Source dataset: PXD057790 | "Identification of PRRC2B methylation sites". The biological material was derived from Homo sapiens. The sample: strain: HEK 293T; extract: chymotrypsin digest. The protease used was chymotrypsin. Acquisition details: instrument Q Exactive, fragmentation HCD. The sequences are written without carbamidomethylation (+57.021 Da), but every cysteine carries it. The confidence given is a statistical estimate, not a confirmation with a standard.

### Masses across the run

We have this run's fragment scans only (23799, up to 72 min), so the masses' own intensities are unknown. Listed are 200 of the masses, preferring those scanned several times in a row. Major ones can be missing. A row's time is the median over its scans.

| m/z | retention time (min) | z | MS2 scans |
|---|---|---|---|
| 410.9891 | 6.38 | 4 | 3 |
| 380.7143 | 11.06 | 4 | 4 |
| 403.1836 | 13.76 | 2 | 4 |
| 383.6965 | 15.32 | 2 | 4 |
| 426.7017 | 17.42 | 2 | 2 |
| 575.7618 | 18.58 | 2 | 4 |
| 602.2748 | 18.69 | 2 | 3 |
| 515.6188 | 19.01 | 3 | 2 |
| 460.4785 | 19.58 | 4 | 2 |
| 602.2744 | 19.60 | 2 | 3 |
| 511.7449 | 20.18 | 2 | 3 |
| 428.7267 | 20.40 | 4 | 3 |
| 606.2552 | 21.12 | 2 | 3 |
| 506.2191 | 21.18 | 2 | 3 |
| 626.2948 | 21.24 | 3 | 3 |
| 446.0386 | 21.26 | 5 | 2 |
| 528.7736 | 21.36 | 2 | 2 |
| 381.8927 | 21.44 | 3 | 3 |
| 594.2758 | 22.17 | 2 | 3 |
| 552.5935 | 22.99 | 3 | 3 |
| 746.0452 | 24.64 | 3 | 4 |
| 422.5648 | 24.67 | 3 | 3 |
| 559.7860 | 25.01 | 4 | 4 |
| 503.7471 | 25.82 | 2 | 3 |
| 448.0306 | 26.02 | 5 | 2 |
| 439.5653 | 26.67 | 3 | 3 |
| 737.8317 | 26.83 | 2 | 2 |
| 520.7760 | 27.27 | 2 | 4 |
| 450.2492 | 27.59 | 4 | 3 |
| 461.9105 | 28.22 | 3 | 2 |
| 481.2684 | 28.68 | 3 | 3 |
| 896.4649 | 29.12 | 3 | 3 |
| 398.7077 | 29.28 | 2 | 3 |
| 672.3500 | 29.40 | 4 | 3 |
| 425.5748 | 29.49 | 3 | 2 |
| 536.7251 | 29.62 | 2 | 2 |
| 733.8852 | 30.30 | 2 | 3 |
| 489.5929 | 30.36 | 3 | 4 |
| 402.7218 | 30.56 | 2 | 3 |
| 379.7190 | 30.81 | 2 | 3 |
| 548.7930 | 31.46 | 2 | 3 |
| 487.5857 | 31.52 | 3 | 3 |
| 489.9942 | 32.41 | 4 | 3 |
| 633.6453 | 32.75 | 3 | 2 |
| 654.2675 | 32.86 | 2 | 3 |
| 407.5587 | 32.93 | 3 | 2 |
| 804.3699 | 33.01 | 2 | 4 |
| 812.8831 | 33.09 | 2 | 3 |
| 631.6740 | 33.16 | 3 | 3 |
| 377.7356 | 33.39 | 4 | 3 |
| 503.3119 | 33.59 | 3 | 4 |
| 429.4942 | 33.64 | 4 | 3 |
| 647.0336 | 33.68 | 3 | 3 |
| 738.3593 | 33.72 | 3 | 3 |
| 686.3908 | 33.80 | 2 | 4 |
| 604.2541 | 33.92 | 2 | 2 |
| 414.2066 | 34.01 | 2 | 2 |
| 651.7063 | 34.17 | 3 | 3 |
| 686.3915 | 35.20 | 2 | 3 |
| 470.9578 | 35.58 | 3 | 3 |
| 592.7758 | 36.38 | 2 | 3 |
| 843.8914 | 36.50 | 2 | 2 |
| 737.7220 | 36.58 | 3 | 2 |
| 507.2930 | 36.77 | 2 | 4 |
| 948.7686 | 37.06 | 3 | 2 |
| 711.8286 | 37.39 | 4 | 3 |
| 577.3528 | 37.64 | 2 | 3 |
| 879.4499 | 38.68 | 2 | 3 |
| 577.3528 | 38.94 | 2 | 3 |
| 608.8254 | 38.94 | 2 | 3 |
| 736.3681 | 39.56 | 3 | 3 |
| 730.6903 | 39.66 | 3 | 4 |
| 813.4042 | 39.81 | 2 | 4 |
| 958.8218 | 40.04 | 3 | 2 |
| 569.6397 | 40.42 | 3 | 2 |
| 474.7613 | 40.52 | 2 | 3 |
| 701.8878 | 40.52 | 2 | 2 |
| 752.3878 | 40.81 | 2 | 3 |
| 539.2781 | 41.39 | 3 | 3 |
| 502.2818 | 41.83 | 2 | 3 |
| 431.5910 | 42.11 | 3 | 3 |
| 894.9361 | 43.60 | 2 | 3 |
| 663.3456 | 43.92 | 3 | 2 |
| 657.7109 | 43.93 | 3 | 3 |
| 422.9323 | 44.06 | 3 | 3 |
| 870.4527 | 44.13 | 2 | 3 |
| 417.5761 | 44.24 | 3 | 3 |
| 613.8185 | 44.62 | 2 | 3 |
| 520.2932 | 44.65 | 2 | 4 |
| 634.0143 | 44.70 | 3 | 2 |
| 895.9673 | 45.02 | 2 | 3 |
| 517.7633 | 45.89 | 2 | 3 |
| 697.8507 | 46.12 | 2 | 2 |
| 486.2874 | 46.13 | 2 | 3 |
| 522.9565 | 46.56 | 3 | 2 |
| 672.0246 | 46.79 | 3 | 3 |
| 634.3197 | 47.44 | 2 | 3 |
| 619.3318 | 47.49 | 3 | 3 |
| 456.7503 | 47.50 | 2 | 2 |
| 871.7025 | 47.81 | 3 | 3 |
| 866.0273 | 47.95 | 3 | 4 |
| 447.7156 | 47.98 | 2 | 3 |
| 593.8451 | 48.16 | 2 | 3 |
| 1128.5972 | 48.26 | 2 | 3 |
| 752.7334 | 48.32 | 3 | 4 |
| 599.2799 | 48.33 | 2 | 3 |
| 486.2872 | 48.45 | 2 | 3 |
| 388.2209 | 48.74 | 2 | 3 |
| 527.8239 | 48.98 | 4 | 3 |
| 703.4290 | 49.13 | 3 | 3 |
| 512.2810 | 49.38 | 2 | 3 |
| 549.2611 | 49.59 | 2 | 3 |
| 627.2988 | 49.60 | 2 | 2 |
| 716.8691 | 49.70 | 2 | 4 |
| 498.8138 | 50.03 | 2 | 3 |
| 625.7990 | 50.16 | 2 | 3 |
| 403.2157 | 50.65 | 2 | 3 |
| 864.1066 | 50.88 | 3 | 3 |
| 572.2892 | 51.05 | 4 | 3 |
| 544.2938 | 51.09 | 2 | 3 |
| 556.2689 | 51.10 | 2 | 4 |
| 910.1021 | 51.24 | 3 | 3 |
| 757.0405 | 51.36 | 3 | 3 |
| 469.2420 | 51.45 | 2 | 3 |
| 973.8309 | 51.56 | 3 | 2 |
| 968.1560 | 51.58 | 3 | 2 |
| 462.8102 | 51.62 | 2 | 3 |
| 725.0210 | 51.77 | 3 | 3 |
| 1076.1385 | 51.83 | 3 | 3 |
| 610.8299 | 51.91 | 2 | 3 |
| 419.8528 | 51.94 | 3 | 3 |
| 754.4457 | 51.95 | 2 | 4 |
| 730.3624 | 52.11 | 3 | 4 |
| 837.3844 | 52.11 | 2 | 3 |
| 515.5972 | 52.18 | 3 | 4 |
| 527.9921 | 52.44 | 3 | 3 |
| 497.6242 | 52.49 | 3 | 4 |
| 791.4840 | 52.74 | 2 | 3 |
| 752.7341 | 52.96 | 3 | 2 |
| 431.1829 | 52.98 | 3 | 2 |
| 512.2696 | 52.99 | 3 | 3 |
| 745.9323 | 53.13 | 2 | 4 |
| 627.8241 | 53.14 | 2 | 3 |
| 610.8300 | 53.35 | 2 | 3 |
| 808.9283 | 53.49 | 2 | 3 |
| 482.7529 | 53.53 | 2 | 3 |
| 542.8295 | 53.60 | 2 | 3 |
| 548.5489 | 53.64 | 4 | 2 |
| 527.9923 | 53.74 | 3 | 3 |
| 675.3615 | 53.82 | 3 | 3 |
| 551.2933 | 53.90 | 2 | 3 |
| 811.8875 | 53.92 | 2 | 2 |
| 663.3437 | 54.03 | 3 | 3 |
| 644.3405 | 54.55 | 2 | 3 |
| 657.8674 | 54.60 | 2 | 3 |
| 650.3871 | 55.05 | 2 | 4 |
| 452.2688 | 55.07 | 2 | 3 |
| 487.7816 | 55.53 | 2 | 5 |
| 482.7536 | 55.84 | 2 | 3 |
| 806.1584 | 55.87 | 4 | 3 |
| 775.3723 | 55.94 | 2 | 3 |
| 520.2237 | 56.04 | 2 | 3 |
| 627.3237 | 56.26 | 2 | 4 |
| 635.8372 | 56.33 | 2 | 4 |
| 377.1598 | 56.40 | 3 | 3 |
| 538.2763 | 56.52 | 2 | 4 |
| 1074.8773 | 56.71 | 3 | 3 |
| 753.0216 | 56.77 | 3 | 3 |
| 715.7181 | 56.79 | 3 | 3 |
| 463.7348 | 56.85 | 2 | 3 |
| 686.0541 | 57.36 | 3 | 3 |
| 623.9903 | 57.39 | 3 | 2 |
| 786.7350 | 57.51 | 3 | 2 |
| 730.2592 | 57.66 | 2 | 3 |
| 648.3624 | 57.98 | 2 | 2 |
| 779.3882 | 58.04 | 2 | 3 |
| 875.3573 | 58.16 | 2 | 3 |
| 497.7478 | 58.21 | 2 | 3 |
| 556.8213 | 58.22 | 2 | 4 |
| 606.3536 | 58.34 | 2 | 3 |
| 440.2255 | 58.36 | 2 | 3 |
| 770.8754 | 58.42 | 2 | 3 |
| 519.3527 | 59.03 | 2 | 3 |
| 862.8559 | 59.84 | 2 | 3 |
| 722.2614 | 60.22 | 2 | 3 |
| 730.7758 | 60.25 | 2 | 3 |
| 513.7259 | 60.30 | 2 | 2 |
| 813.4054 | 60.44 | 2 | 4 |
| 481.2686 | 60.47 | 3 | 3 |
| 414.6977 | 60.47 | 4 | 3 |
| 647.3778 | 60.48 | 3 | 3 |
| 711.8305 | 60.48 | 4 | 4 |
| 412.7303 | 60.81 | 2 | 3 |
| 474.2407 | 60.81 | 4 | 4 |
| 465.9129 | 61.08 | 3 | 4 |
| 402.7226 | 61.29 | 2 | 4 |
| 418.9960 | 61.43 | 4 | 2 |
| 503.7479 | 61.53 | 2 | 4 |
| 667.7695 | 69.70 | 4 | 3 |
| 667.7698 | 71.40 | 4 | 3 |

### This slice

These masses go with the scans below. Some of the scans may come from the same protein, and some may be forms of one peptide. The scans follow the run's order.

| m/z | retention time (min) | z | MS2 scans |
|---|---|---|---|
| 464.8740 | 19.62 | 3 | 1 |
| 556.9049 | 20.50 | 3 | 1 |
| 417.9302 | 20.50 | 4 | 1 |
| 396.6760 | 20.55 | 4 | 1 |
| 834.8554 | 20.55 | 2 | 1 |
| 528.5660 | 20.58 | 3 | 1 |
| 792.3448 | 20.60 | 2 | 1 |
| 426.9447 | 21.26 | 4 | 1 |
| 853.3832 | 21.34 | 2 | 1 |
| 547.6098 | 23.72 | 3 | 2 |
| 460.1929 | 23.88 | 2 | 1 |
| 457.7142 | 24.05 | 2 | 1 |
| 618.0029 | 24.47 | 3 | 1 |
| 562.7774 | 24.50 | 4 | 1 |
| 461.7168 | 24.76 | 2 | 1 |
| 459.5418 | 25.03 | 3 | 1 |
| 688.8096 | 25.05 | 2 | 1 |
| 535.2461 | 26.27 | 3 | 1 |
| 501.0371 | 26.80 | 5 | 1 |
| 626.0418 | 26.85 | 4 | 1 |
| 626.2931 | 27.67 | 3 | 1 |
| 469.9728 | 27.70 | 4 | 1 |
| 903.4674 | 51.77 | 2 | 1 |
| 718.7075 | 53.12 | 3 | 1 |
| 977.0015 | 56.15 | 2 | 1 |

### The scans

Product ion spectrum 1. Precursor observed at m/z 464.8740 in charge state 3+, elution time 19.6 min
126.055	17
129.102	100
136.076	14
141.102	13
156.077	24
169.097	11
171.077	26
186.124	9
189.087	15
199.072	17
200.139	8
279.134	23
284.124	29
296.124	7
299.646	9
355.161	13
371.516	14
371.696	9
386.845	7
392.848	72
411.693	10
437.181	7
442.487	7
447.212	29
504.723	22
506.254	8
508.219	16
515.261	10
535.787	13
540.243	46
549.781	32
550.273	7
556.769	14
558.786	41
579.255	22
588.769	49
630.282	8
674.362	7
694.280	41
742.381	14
Match: ESPADAKDAARDM[Oxidation]
Conf.: 0.99
Protein: RNA-binding motif protein, X chromosome (RBMX, P38159) (or a close relative)
Interpreted peaks:
ion	m/z
a2	189.087
b2-H2O	199.072
internal PAD	284.124
b3-H2O	296.124
internal PADA	355.161
y11+++	392.848
y7++	411.693
y3	437.181
y8++	447.212
y9++	504.723
y4	508.219
y10++	540.243
b11++	556.769
y5	579.255
y11++	588.769
y6-CH4SO	630.282
y6	694.280

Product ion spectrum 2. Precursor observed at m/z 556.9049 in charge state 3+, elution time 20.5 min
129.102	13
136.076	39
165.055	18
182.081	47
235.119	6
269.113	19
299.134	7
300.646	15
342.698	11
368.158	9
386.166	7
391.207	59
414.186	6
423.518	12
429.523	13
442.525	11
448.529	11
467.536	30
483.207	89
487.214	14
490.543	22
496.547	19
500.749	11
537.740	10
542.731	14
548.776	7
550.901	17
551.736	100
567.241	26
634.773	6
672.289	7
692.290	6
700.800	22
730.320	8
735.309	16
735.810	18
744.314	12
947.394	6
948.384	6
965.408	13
Match: GRDRDYSDHPSGGSY
Conf.: 0.90
Protein: RNA-binding motif protein, X chromosome (RBMX, P38159) (or a close relative)
Interpreted peaks:
ion	m/z
immonium Y	136.076
y1	182.081
internal HP	235.119
y2	269.113
internal PSGG	299.134
b5++	300.646
internal PSGGS	386.166
b8++	483.207
b9-H2O++	542.731
precursor-H2O+++	550.901
b9++	551.736
y6	567.241
b11-H2O++	634.773
b12++	672.289
b13-NH3++	692.290
b13++	700.800
b14-H2O++	735.309
b14-NH3++	735.810
b14++	744.314
b8-H2O	947.394
b8-NH3	948.384
b8	965.408

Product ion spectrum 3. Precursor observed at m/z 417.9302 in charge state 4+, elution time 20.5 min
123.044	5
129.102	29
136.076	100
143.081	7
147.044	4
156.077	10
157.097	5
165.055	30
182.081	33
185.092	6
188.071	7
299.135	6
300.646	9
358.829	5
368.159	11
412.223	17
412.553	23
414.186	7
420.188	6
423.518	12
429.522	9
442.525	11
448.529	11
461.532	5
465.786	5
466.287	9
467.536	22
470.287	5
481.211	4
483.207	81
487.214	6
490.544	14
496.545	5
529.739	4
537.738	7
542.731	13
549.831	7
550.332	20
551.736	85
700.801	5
The same neutral mass as scan 2, in a different charge state and at about the same time. Recurring here: that scan's b5++, b8++, b9++, b13++ and y1.
Match: GRDRDYSDHPSGGSY
Conf.: 0.99
Protein: RNA-binding motif protein, X chromosome (RBMX, P38159) (or a close relative)
Interpreted peaks:
ion	m/z
immonium Y	136.076
b3-H2O++	156.077
internal PS-CO	157.097
y1	182.081
internal PS	185.092
internal PSGG	299.135
b5++	300.646
b9+++	368.159
b11+++	429.522
b12+++	448.529
b13+++	467.536
b8++	483.207
b14+++	496.545
b9-H2O++	542.731
b9++	551.736
b13++	700.801

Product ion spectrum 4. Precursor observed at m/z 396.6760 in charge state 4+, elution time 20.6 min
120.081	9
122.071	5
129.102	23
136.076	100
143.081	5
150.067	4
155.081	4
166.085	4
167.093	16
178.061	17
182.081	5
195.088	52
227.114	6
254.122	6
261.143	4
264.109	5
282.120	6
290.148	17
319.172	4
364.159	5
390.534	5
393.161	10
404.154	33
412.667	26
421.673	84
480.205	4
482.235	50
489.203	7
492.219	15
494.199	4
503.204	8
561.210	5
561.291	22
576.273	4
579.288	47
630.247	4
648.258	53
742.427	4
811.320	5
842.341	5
Match: GHSSSRDDYPSRGY
Conf.: 0.99
Protein: RNA-binding motif protein, X chromosome (RBMX, P38159) (or a close relative)
Interpreted peaks:
ion	m/z
immonium Y	136.076
a2	167.093
y1	182.081
b2	195.088
a3	254.122
b3-H2O	264.109
b3	282.120
y5++	290.148
b7++	364.159
b8-H2O++	412.667
b8++	421.673
y4	482.235
b9-H2O++	494.199
b9++	503.204
y5	579.288
b8	842.341

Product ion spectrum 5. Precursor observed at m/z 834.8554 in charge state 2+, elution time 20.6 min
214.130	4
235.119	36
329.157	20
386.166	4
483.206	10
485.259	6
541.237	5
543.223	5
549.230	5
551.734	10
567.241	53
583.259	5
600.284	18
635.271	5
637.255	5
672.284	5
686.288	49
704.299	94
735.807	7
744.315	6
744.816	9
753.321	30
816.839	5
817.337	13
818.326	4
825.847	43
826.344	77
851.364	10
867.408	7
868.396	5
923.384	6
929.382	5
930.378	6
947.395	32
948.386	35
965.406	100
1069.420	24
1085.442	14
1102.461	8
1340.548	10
Same neutral mass as scan 2, in a different charge state and at about the same time. Recurring here: that scan's b8, b8++, b9++, b12++, b14++ and y6.
Match: GRDRDYSDHPSGGSY
Conf.: 0.99
Protein: RNA-binding motif protein, X chromosome (RBMX, P38159) (or a close relative)
Interpreted peaks:
ion	m/z
b2	214.130
internal HP	235.119
b3	329.157
internal PSGGS	386.166
b8++	483.206
b4	485.259
b9-NH3++	543.223
y6-H2O	549.230
b9++	551.734
y6	567.241
b5-NH3	583.259
b5	600.284
b12++	672.284
y7-H2O	686.288
y7	704.299
b14-NH3++	735.807
b14++	744.315
b14++ isotope	744.816
precursor-H2O++	825.847
precursor-NH3++	826.344
b8-H2O	947.395
b8-NH3	948.386
b8	965.406
y10	1069.420
b9-NH3	1085.442
b9	1102.461
y12	1340.548

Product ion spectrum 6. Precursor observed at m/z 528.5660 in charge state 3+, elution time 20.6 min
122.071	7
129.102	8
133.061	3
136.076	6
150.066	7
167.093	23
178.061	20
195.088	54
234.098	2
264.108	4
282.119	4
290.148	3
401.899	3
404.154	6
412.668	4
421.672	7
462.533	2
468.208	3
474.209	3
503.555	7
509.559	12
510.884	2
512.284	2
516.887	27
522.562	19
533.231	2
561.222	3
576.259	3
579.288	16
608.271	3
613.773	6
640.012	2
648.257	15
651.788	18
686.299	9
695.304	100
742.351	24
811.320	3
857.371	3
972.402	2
Same neutral mass as scan 4, at another charge and at about the same time. Shared peaks include that scan's b2, b3, b8++, y5 and y5++.
Match: GHSSSRDDYPSRGY
Conf.: 0.99
Protein: RNA-binding motif protein, X chromosome (RBMX, P38159) (or a close relative)
Interpreted peaks:
ion	m/z
immonium Y	136.076
a2	167.093
b2	195.088
b3-H2O	264.108
b3	282.119
y5++	290.148
b8-H2O++	412.668
b8++	421.672
y13+++	509.559
precursor-H2O+++	522.562
y5	579.288
y10++	608.271
y11++	651.788
y12-H2O++	686.299
y12++	695.304
y6	742.351
y7	857.371
y8	972.402

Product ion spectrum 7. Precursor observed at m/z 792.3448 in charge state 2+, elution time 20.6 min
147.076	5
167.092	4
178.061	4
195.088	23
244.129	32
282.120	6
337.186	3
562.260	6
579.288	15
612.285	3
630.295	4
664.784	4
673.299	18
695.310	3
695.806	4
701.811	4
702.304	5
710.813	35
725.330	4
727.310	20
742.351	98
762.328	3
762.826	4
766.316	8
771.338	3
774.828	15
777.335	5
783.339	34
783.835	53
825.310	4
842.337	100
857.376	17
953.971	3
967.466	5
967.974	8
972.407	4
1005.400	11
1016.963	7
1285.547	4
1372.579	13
The same neutral mass as scan 4, in a different charge state and at about the same time. The peaks in common include that scan's b2, b3, b8 and y5.
Match: GHSSSRDDYPSRGY
Conf.: 0.99
Protein: RNA-binding motif protein, X chromosome (RBMX, P38159) (or a close relative)
Interpreted peaks:
ion	m/z
a2	167.092
b2	195.088
b3	282.120
y5-NH3	562.260
y5	579.288
b6	612.285
b12-NH3++	664.784
b12++	673.299
y12++	695.310
y12++ isotope	695.806
b13++	701.811
y6-NH3	725.330
b7	727.310
y6	742.351
precursor-H2O++	783.339
precursor-NH3++	783.835
b8-NH3	825.310
b8	842.337
y7	857.376
y8	972.407
b9	1005.400
y11-NH3	1285.547
y12-NH3	1372.579

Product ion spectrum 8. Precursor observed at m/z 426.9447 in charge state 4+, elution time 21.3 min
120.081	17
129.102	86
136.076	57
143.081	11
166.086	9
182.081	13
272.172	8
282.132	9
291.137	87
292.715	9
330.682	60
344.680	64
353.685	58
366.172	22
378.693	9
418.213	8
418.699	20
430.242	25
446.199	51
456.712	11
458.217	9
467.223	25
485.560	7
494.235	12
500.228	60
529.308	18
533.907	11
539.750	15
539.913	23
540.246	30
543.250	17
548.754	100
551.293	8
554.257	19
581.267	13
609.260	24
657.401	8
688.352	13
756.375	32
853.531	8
Match: SSRDYPSSRDTRDY
Conf.: 0.99
Protein: RNA-binding motif protein, X chromosome (RBMX, P38159) (or a close relative)
Interpreted peaks:
ion	m/z
immonium Y	136.076
y1	182.081
y9+++	366.172
b4	446.199
y7++	456.712
y8++	500.228
y9-H2O++	539.750
y13+++	539.913
y9-NH3++	540.246
internal PSSRD	543.250
y9++	548.754
y4	554.257
a5	581.267
b5	609.260

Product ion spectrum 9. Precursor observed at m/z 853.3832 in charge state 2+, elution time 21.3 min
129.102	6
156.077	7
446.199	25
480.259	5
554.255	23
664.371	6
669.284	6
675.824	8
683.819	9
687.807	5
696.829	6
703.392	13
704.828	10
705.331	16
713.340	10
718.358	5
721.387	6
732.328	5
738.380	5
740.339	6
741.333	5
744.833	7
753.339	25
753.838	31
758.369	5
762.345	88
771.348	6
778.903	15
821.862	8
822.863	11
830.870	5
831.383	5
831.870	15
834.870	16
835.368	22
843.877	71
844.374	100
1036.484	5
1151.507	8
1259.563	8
Match: SSRDYPSSRDTRDY as its M+1 isotope
Conf.: 0.90
Protein: RNA-binding motif protein, X chromosome (RBMX, P38159) (or a close relative)
Interpreted peaks:
ion	m/z
b4	446.199
y4	554.255
y5	669.284
b12++	704.828
b12++ isotope	705.331
b13-H2O++	753.339
b13-NH3++	753.838
b13++	762.345
precursor-H2O++	843.877
precursor-NH3++	844.374
b9	1036.484
b10	1151.507
y10	1259.563

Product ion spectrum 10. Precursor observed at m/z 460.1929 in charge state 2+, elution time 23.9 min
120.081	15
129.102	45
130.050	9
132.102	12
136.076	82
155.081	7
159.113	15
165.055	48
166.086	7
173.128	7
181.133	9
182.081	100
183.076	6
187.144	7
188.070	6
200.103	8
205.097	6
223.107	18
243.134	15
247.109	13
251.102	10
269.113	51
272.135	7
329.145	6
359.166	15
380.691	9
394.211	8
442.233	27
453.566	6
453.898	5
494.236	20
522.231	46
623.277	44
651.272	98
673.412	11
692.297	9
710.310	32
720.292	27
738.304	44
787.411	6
Match: RDSYESY
Conf.: 0.98
Protein: RNA-binding motif protein, X chromosome (RBMX, P38159) (or a close relative)
Interpreted peaks:
ion	m/z
immonium Y	136.076
y1	182.081
y2-H2O	251.102
y2	269.113
b2	272.135
b3	359.166
a4	494.236
b4	522.231
a5	623.277
b5	651.272
a6	710.310
b6-H2O	720.292
b6	738.304

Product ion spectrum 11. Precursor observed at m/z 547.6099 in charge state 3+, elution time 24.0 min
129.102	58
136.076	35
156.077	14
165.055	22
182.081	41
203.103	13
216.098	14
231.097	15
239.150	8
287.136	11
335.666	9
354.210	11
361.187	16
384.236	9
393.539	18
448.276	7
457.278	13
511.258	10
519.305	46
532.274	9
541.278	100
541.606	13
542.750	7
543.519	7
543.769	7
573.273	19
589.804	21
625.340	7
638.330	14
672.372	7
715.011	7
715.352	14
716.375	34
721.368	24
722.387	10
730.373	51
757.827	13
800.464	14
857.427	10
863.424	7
Match: GNSRSAPPTRGPPPSY
Conf.: 0.90
Protein: RNA-binding motif protein, X chromosome (RBMX, P38159)
Interpreted peaks:
ion	m/z
immonium Y	136.076
y1	182.081
b7++	335.666
b11-H2O++	532.274
b11++	541.278
precursor-H2O+++	541.606
b6	573.273
b12++	589.804
b13++	638.330
b15-H2O++	721.368
b15++	730.373

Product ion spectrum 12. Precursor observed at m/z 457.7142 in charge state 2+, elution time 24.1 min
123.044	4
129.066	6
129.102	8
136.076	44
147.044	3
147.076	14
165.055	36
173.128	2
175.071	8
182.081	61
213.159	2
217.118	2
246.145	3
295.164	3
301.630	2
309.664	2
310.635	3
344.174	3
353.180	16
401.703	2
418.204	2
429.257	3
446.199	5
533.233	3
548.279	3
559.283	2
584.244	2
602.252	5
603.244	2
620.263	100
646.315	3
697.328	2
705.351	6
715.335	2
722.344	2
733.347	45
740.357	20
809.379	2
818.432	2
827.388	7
Match: SSSRSDLY
Conf.: 0.99
Protein: RNA-binding motif protein, X chromosome (RBMX, P38159) (or a close relative)
Interpreted peaks:
ion	m/z
immonium Y	136.076
a2	147.076
b2	175.071
y1	182.081
y2	295.164
b6-H2O++	301.630
b6++	310.635
b4	418.204
internal SRSD	446.199
b6-H2O	602.252
b6	620.263
a7	705.351
b7-H2O	715.335
y6-H2O	722.344
b7	733.347
y6	740.357
y7-H2O	809.379
y7	827.388

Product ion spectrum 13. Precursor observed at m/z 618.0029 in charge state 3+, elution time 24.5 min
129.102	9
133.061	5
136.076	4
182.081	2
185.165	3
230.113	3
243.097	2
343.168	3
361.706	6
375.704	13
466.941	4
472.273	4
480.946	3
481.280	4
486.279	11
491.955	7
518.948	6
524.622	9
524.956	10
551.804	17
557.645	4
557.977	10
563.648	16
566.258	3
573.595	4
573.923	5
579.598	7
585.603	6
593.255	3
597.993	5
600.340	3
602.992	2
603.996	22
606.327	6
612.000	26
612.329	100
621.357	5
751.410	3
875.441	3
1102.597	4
Match: GGPPRREPLPSRRDVY
Conf.: 0.60
Protein: RNA-binding motif protein, X chromosome (RBMX, P38159) (or a close relative), if the peptide is right
Interpreted peaks:
ion	m/z
immonium Y	136.076
y1	182.081
b7++	375.704
y9++	551.804
precursor-H2O+++	612.000
precursor-NH3+++	612.329
b6	621.357
y7-NH3	875.441
y9	1102.597

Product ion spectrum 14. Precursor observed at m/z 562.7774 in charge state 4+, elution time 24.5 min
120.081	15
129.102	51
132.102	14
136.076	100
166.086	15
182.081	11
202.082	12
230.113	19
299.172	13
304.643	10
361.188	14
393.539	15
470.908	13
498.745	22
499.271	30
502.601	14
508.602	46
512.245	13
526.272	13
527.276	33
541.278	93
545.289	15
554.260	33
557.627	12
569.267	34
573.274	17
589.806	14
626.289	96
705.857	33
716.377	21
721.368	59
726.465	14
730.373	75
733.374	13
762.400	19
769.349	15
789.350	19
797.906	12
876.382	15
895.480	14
Compared with scan 11, the neutral mass is about 607.27 Da heavier. The peaks in common include that scan's b6, b11++, b12++, b15++ and y1.
Match: GNSRSAPPTRGPPPSYGGSSRY
Conf.: 0.90
Protein: RNA-binding motif protein, X chromosome (RBMX, P38159)
Interpreted peaks:
ion	m/z
immonium Y	136.076
y1	182.081
internal NS	202.082
y6-H2O++	304.643
b11+++	361.188
b12+++	393.539
y4	512.245
b11++	541.278
y5	569.267
b6	573.274
b12++	589.806
y6	626.289
b15-H2O++	721.368
b15++	730.373
y7	789.350
y8	876.382

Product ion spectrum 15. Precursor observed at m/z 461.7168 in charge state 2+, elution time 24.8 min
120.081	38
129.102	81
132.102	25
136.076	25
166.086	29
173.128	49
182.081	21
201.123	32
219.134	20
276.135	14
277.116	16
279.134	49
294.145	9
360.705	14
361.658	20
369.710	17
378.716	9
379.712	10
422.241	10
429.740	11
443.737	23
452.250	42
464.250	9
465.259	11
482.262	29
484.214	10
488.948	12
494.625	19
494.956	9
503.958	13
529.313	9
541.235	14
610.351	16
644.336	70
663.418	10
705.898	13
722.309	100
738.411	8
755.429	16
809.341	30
Match: LSPRDDGY
Conf.: 0.45
Protein: RNA-binding motif protein, X chromosome (RBMX, P38159) (or a close relative), if the peptide is right
Interpreted peaks:
ion	m/z
immonium Y	136.076
a2	173.128
y1	182.081
b2	201.123
y6++	361.658
internal PRDD	484.214
internal PRDDG	541.235
y6	722.309
y7	809.341

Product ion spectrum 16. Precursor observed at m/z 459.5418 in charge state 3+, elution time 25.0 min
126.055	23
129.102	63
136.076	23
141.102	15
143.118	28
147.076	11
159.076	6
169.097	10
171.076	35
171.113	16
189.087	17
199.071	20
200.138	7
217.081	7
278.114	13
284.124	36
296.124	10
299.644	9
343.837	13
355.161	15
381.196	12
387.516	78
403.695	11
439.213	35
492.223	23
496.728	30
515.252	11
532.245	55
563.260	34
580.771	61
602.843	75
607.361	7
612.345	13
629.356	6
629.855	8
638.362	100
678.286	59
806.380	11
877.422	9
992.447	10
Compared with scan 1, this peptide measures about 16.00 Da lighter. Moved by the same mass, divided by the ion's charge: scan 1's y4 to 492.223, y5 to 563.260, y6 to 678.286, y7++ to 403.695, y8++ to 439.213.
Match: ESPADAKDAARDM
Conf.: 0.99
Protein: RNA-binding motif protein, X chromosome (RBMX, P38159) (or a close relative)
Interpreted peaks:
ion	m/z
a2	189.087
b2-H2O	199.071
b2	217.081
internal PAD	284.124
b3-H2O	296.124
internal PADA	355.161
y11+++	387.516
y7++	403.695
y8++	439.213
y4	492.223
y9++	496.728
y10++	532.245
y5	563.260
y11++	580.771
y6	678.286
y7	806.380
y8	877.422
y9	992.447

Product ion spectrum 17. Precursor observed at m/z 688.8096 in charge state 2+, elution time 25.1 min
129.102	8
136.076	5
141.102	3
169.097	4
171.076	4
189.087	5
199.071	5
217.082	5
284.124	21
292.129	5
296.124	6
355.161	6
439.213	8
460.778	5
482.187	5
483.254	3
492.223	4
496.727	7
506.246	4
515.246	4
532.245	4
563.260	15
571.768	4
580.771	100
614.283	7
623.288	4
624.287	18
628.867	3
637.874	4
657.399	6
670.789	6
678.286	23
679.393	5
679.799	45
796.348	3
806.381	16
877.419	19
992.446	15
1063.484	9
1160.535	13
Same neutral mass as scan 16, in a different charge state and at about the same time. The peaks in common include scan 16's y6, y7, y8, y8++, y9, y9++, y10++ and y11++.
Match: ESPADAKDAARDM
Conf.: 0.99
Protein: RNA-binding motif protein, X chromosome (RBMX, P38159) (or a close relative)
Interpreted peaks:
ion	m/z
internal PA-CO	141.102
internal PA	169.097
a2	189.087
b2-H2O	199.071
b2	217.082
internal PAD	284.124
b3-H2O	296.124
internal PADA	355.161
y8++	439.213
b5-H2O	482.187
internal PADAK	483.254
y4	492.223
y9++	496.727
y10++	532.245
y5	563.260
y11-H2O++	571.768
y11++	580.771
b12++	614.283
y12++	624.287
y6	678.286
precursor-H2O++	679.799
b8-H2O	796.348
y7	806.381
y8	877.419
y9	992.446
y10	1063.484
y11	1160.535

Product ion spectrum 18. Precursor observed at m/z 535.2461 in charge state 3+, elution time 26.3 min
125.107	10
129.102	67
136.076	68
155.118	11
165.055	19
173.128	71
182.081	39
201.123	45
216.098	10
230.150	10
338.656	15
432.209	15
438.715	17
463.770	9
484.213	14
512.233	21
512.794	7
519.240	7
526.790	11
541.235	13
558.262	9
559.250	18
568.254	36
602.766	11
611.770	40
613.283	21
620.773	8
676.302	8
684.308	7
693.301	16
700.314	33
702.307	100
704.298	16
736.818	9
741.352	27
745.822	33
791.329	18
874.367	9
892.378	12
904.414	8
Match: LSPRDDGYSTKDSY
Conf.: 0.99
Protein: RNA-binding motif protein, X chromosome (RBMX, P38159) (or a close relative)
Interpreted peaks:
ion	m/z
immonium Y	136.076
a2	173.128
y1	182.081
b2	201.123
internal TK	230.150
internal STKD	432.209
internal PRDD	484.213
y4	512.233
internal PRDDG	541.235
y5	613.283
y12-H2O++	693.301
y6	700.314
y12++	702.307
internal PRDDGY	704.298
y13-H2O++	736.818
b7	741.352
y13++	745.822
b8	904.414

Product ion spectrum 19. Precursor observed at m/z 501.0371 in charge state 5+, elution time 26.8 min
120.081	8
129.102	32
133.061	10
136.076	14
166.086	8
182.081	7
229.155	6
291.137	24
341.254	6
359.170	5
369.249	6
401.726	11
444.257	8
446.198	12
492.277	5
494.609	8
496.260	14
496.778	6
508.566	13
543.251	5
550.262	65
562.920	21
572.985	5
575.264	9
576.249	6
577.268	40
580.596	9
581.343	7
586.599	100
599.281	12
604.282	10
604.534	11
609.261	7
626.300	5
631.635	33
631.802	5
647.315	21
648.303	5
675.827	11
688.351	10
Against scan 8, this peptide measures about 796.40 Da heavier. Recurring here: that scan's b4, b5 and y1. Moved by the same mass, divided by the ion's charge: scan 8's y9+++ to 631.635 (y16+++ here).
Match: SSRDYPSSRDTRDYAPPPRDY
Conf.: 0.99
Protein: RNA-binding motif protein, X chromosome (RBMX, P38159) (or a close relative)
Interpreted peaks:
ion	m/z
immonium Y	136.076
y1	182.081
internal SRD	359.170
b4	446.198
b13+++	508.566
internal PSSRD	543.251
y4	550.262
b14+++	562.920
b15+++	586.599
y15+++	599.281
b5	609.261
y16+++	631.635
y5	647.315
y11++	675.827

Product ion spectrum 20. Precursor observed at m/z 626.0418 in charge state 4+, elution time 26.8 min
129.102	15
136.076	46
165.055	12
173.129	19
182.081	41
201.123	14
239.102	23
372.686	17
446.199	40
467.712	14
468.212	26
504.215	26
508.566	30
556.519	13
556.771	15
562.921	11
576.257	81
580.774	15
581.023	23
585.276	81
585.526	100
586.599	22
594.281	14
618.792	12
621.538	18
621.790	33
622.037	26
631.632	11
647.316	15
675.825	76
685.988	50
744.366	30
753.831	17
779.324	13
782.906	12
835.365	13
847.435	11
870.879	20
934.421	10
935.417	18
The same neutral mass as scan 19, at another charge and at about the same time. The peaks in common include scan 19's b4, b13+++, b14+++, b15+++, y1, y5, y11++ and y16+++.
Match: SSRDYPSSRDTRDYAPPPRDY
Conf.: 0.90
Protein: RNA-binding motif protein, X chromosome (RBMX, P38159) (or a close relative)
Interpreted peaks:
ion	m/z
immonium Y	136.076
y1	182.081
y6++	372.686
b4	446.199
b13+++	508.566
b14+++	562.921
b10++	576.257
b15+++	586.599
precursor-H2O++++	621.538
precursor-NH3++++	621.790
precursor-NH3++++ isotope	622.037
y16+++	631.632
y5	647.316
y11++	675.825
y17+++	685.988
y6	744.366
b13-NH3++	753.831
b14-NH3++	835.365
b15-NH3++	870.879

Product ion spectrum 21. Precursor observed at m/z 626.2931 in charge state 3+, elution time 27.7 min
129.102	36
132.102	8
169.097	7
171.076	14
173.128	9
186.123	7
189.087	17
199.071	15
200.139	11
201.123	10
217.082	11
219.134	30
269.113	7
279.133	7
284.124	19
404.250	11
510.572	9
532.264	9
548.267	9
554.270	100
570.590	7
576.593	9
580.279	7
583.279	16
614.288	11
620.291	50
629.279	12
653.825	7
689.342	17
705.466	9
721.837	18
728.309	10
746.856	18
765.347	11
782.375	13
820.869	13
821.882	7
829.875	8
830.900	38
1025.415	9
Compared with scan 17, this peptide measures about 500.25 Da heavier. The peaks in common include that scan's b2 and b12++. Moved by the same mass, divided by the ion's charge: scan 17's y8++ to 689.342 (y13++ here), y9++ to 746.856 (y14++ here), y10++ to 782.375 (y15++ here), y11++ to 830.900 (y16++ here).
Match: ESPADAKDAARDMN[Deamidated]GKSL
Conf.: 0.95
Protein: RNA-binding motif protein, X chromosome (RBMX, P38159) (or a close relative)
Interpreted peaks:
ion	m/z
y1	132.102
internal PA	169.097
internal GK	186.123
a2	189.087
b2-H2O	199.071
internal AK	200.139
y2-H2O	201.123
b2	217.082
y2	219.134
internal PAD	284.124
y4	404.250
y10++	532.264
y16+++	554.270
y17+++	583.279
b12++	614.288
precursor-H2O+++	620.291
y12++	653.825
y13++	689.342
b14-H2O++	728.309
y14++	746.856
y7	765.347
y15++	782.375
b16-H2O++	820.869
b16++	829.875
y16++	830.900

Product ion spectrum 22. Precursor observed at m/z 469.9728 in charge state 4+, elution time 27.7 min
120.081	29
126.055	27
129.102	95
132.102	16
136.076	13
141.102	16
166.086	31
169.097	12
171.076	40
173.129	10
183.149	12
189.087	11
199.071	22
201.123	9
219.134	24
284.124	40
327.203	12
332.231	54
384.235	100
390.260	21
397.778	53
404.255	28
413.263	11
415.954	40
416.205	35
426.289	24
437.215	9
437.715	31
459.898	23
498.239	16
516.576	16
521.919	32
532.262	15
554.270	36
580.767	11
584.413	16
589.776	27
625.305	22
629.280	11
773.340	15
The same neutral mass as scan 21, in a different charge state and at about the same time. Shared peaks include scan 21's y1, y2, y4, y10++ and y16+++.
Match: ESPADAKDAARDMN[Deamidated]GKSL
Conf.: 0.90
Protein: RNA-binding motif protein, X chromosome (RBMX, P38159) (or a close relative)
Interpreted peaks:
ion	m/z
y1	132.102
a2	189.087
b2-H2O	199.071
y2-H2O	201.123
y2	219.134
internal PAD	284.124
y4	404.255
y16++++	415.954
y16++++ isotope	416.205
y17++++	437.715
y13+++	459.898
y14+++	498.239
y15+++	521.919
y10++	532.262
y16+++	554.270
y11-H2O++	580.767
y11++	589.776

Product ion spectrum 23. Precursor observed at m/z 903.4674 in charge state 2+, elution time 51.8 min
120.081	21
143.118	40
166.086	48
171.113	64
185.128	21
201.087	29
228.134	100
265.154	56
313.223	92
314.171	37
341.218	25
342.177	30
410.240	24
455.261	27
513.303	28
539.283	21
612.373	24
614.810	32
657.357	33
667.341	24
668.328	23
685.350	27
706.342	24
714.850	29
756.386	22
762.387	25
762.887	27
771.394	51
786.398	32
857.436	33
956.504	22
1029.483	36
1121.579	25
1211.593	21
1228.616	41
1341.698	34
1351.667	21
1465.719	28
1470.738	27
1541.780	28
Match: IGGLNTETNEKALEAVF
Conf.: 0.99
Protein: RNA-binding motif protein, X chromosome (RBMX, P38159)
Interpreted peaks:
ion	m/z
immonium F	120.081
a2	143.118
y1	166.086
b2	171.113
internal AL	185.128
internal EA	201.087
b3	228.134
y2	265.154
a4	313.223
internal ALE	314.171
b4	341.218
internal GGLN	342.177
b5	455.261
b6-NH3	539.283
b12++	614.810
a7	657.357
b7-H2O	667.341
b7-NH3	668.328
b7	685.350
b15-H2O++	762.387
b15-NH3++	762.887
b15++	771.394
b8	786.398
b10	1029.483
y10	1121.579
b12-NH3	1211.593
b12	1228.616
b13	1341.698
y12	1351.667
y13	1465.719
b14	1470.738
b15	1541.780

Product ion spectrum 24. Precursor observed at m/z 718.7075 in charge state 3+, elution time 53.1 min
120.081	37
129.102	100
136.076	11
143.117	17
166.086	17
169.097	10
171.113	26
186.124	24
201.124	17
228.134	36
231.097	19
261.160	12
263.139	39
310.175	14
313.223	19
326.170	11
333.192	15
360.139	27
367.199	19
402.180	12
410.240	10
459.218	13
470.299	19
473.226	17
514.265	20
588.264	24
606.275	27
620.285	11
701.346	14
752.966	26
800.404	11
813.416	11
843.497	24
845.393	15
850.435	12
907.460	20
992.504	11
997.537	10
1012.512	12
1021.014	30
Against scan 23, the neutral mass is about 348.18 Da heavier. Shared peaks include that scan's b2 and b3. Moved by the same mass: scan 23's y1 to 514.265 (y4 here).
Match: IGGLNTETNEKALEAVFGKY
Conf.: 0.99
Protein: RNA-binding motif protein, X chromosome (RBMX, P38159)
Interpreted peaks:
ion	m/z
immonium F	120.081
immonium Y	136.076
a2	143.117
b2	171.113
b3	228.134
y2	310.175
internal KAL	313.223
internal FGK	333.192
y3	367.199
y4	514.265
y7	813.416
y15++	850.435
y16++	907.460
y18++	992.504
y9	997.537
y19-NH3++	1012.512
y19++	1021.014

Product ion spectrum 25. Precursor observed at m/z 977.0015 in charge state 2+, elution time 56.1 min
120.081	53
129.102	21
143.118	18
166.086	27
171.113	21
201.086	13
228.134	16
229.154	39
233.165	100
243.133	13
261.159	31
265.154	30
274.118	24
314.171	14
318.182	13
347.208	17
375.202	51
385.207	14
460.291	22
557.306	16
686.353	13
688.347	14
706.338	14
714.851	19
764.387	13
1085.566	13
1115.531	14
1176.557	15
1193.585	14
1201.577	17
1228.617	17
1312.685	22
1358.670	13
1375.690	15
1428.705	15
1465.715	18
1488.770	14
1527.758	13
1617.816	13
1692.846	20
Relative to scan 23, this peptide measures about 147.07 Da heavier. The peaks in common include scan 23's y1, y2 and y13. Moved by the same mass, divided by the ion's charge: that scan's b2 to 318.182 (b3 here), b3 to 375.202 (b4 here), b10 to 1176.557 (b11 here), b12 to 1375.690 (b13 here), b12++ to 688.347 (b13++ here).
Match: FIGGLNTETNEKALEAVF
Conf.: 0.99
Protein: RNA-binding motif protein, X chromosome (RBMX, P38159)
Interpreted peaks:
ion	m/z
immonium F	120.081
internal IG-CO	143.118
y1	166.086
internal IG	171.113
internal EA	201.086
internal LN	228.134
a2	233.165
internal LE	243.133
b2	261.159
y2	265.154
internal ALE	314.171
b3	318.182
a4	347.208
b4	375.202
internal ALEA	385.207
b7-NH3	686.353
b13++	688.347
b11	1176.557
b13-NH3	1358.670
b13	1375.690
y13	1465.715
b14	1488.770
b15	1617.816
y16	1692.846

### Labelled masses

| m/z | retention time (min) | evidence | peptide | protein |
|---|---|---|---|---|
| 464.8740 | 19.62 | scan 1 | ESPADAKDAARDM[Oxidation] | RBMX (or a close relative) |
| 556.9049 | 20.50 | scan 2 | GRDRDYSDHPSGGSY | RBMX (or a close relative) |
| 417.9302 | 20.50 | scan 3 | GRDRDYSDHPSGGSY | RBMX (or a close relative) |
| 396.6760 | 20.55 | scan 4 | GHSSSRDDYPSRGY | RBMX (or a close relative) |
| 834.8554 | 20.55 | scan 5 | GRDRDYSDHPSGGSY | RBMX (or a close relative) |
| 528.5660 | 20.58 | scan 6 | GHSSSRDDYPSRGY | RBMX (or a close relative) |
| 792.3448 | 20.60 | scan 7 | GHSSSRDDYPSRGY | RBMX (or a close relative) |
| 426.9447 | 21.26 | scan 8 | SSRDYPSSRDTRDY | RBMX (or a close relative) |
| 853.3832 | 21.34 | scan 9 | SSRDYPSSRDTRDY as its M+1 isotope | RBMX (or a close relative) |
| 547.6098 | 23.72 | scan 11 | GNSRSAPPTRGPPPSY | RBMX |
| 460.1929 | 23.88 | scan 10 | RDSYESY | RBMX (or a close relative) |
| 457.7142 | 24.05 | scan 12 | SSSRSDLY | RBMX (or a close relative) |
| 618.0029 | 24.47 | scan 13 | GGPPRREPLPSRRDVY (uncertain) | RBMX (or a close relative), if the peptide is right |
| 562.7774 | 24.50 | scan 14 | GNSRSAPPTRGPPPSYGGSSRY | RBMX |
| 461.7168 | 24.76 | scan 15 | LSPRDDGY (only a guess) | RBMX (or a close relative), if the peptide is right |
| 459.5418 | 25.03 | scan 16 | ESPADAKDAARDM | RBMX (or a close relative) |
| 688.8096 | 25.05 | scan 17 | ESPADAKDAARDM | RBMX (or a close relative) |
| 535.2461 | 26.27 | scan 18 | LSPRDDGYSTKDSY | RBMX (or a close relative) |
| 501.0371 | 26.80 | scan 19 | SSRDYPSSRDTRDYAPPPRDY | RBMX (or a close relative) |
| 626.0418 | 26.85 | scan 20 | SSRDYPSSRDTRDYAPPPRDY | RBMX (or a close relative) |
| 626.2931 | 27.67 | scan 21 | ESPADAKDAARDMN[Deamidated]GKSL | RBMX (or a close relative) |
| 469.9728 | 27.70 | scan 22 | ESPADAKDAARDMN[Deamidated]GKSL | RBMX (or a close relative) |
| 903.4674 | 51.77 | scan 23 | IGGLNTETNEKALEAVF | RBMX |
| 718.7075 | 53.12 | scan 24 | IGGLNTETNEKALEAVFGKY | RBMX |
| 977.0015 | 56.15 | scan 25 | FIGGLNTETNEKALEAVF | RBMX |

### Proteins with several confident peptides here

- Scans 1, 2, 3, 4, 5, 6, 7, 8, 9, 10, 11, 12, 14, 16, 17, 18, 19, 20, 21, 22, 23, 24 and 25: 14 peptides of RNA-binding motif protein, X chromosome (RBMX, P38159). These scans cover residues 11-31, 57-74, 207-241, 247-260, 267-310 and 328-335 of its 391 residues. 9 of the peptides could also come from a close relative. Scans 13 and 15 may belong here too.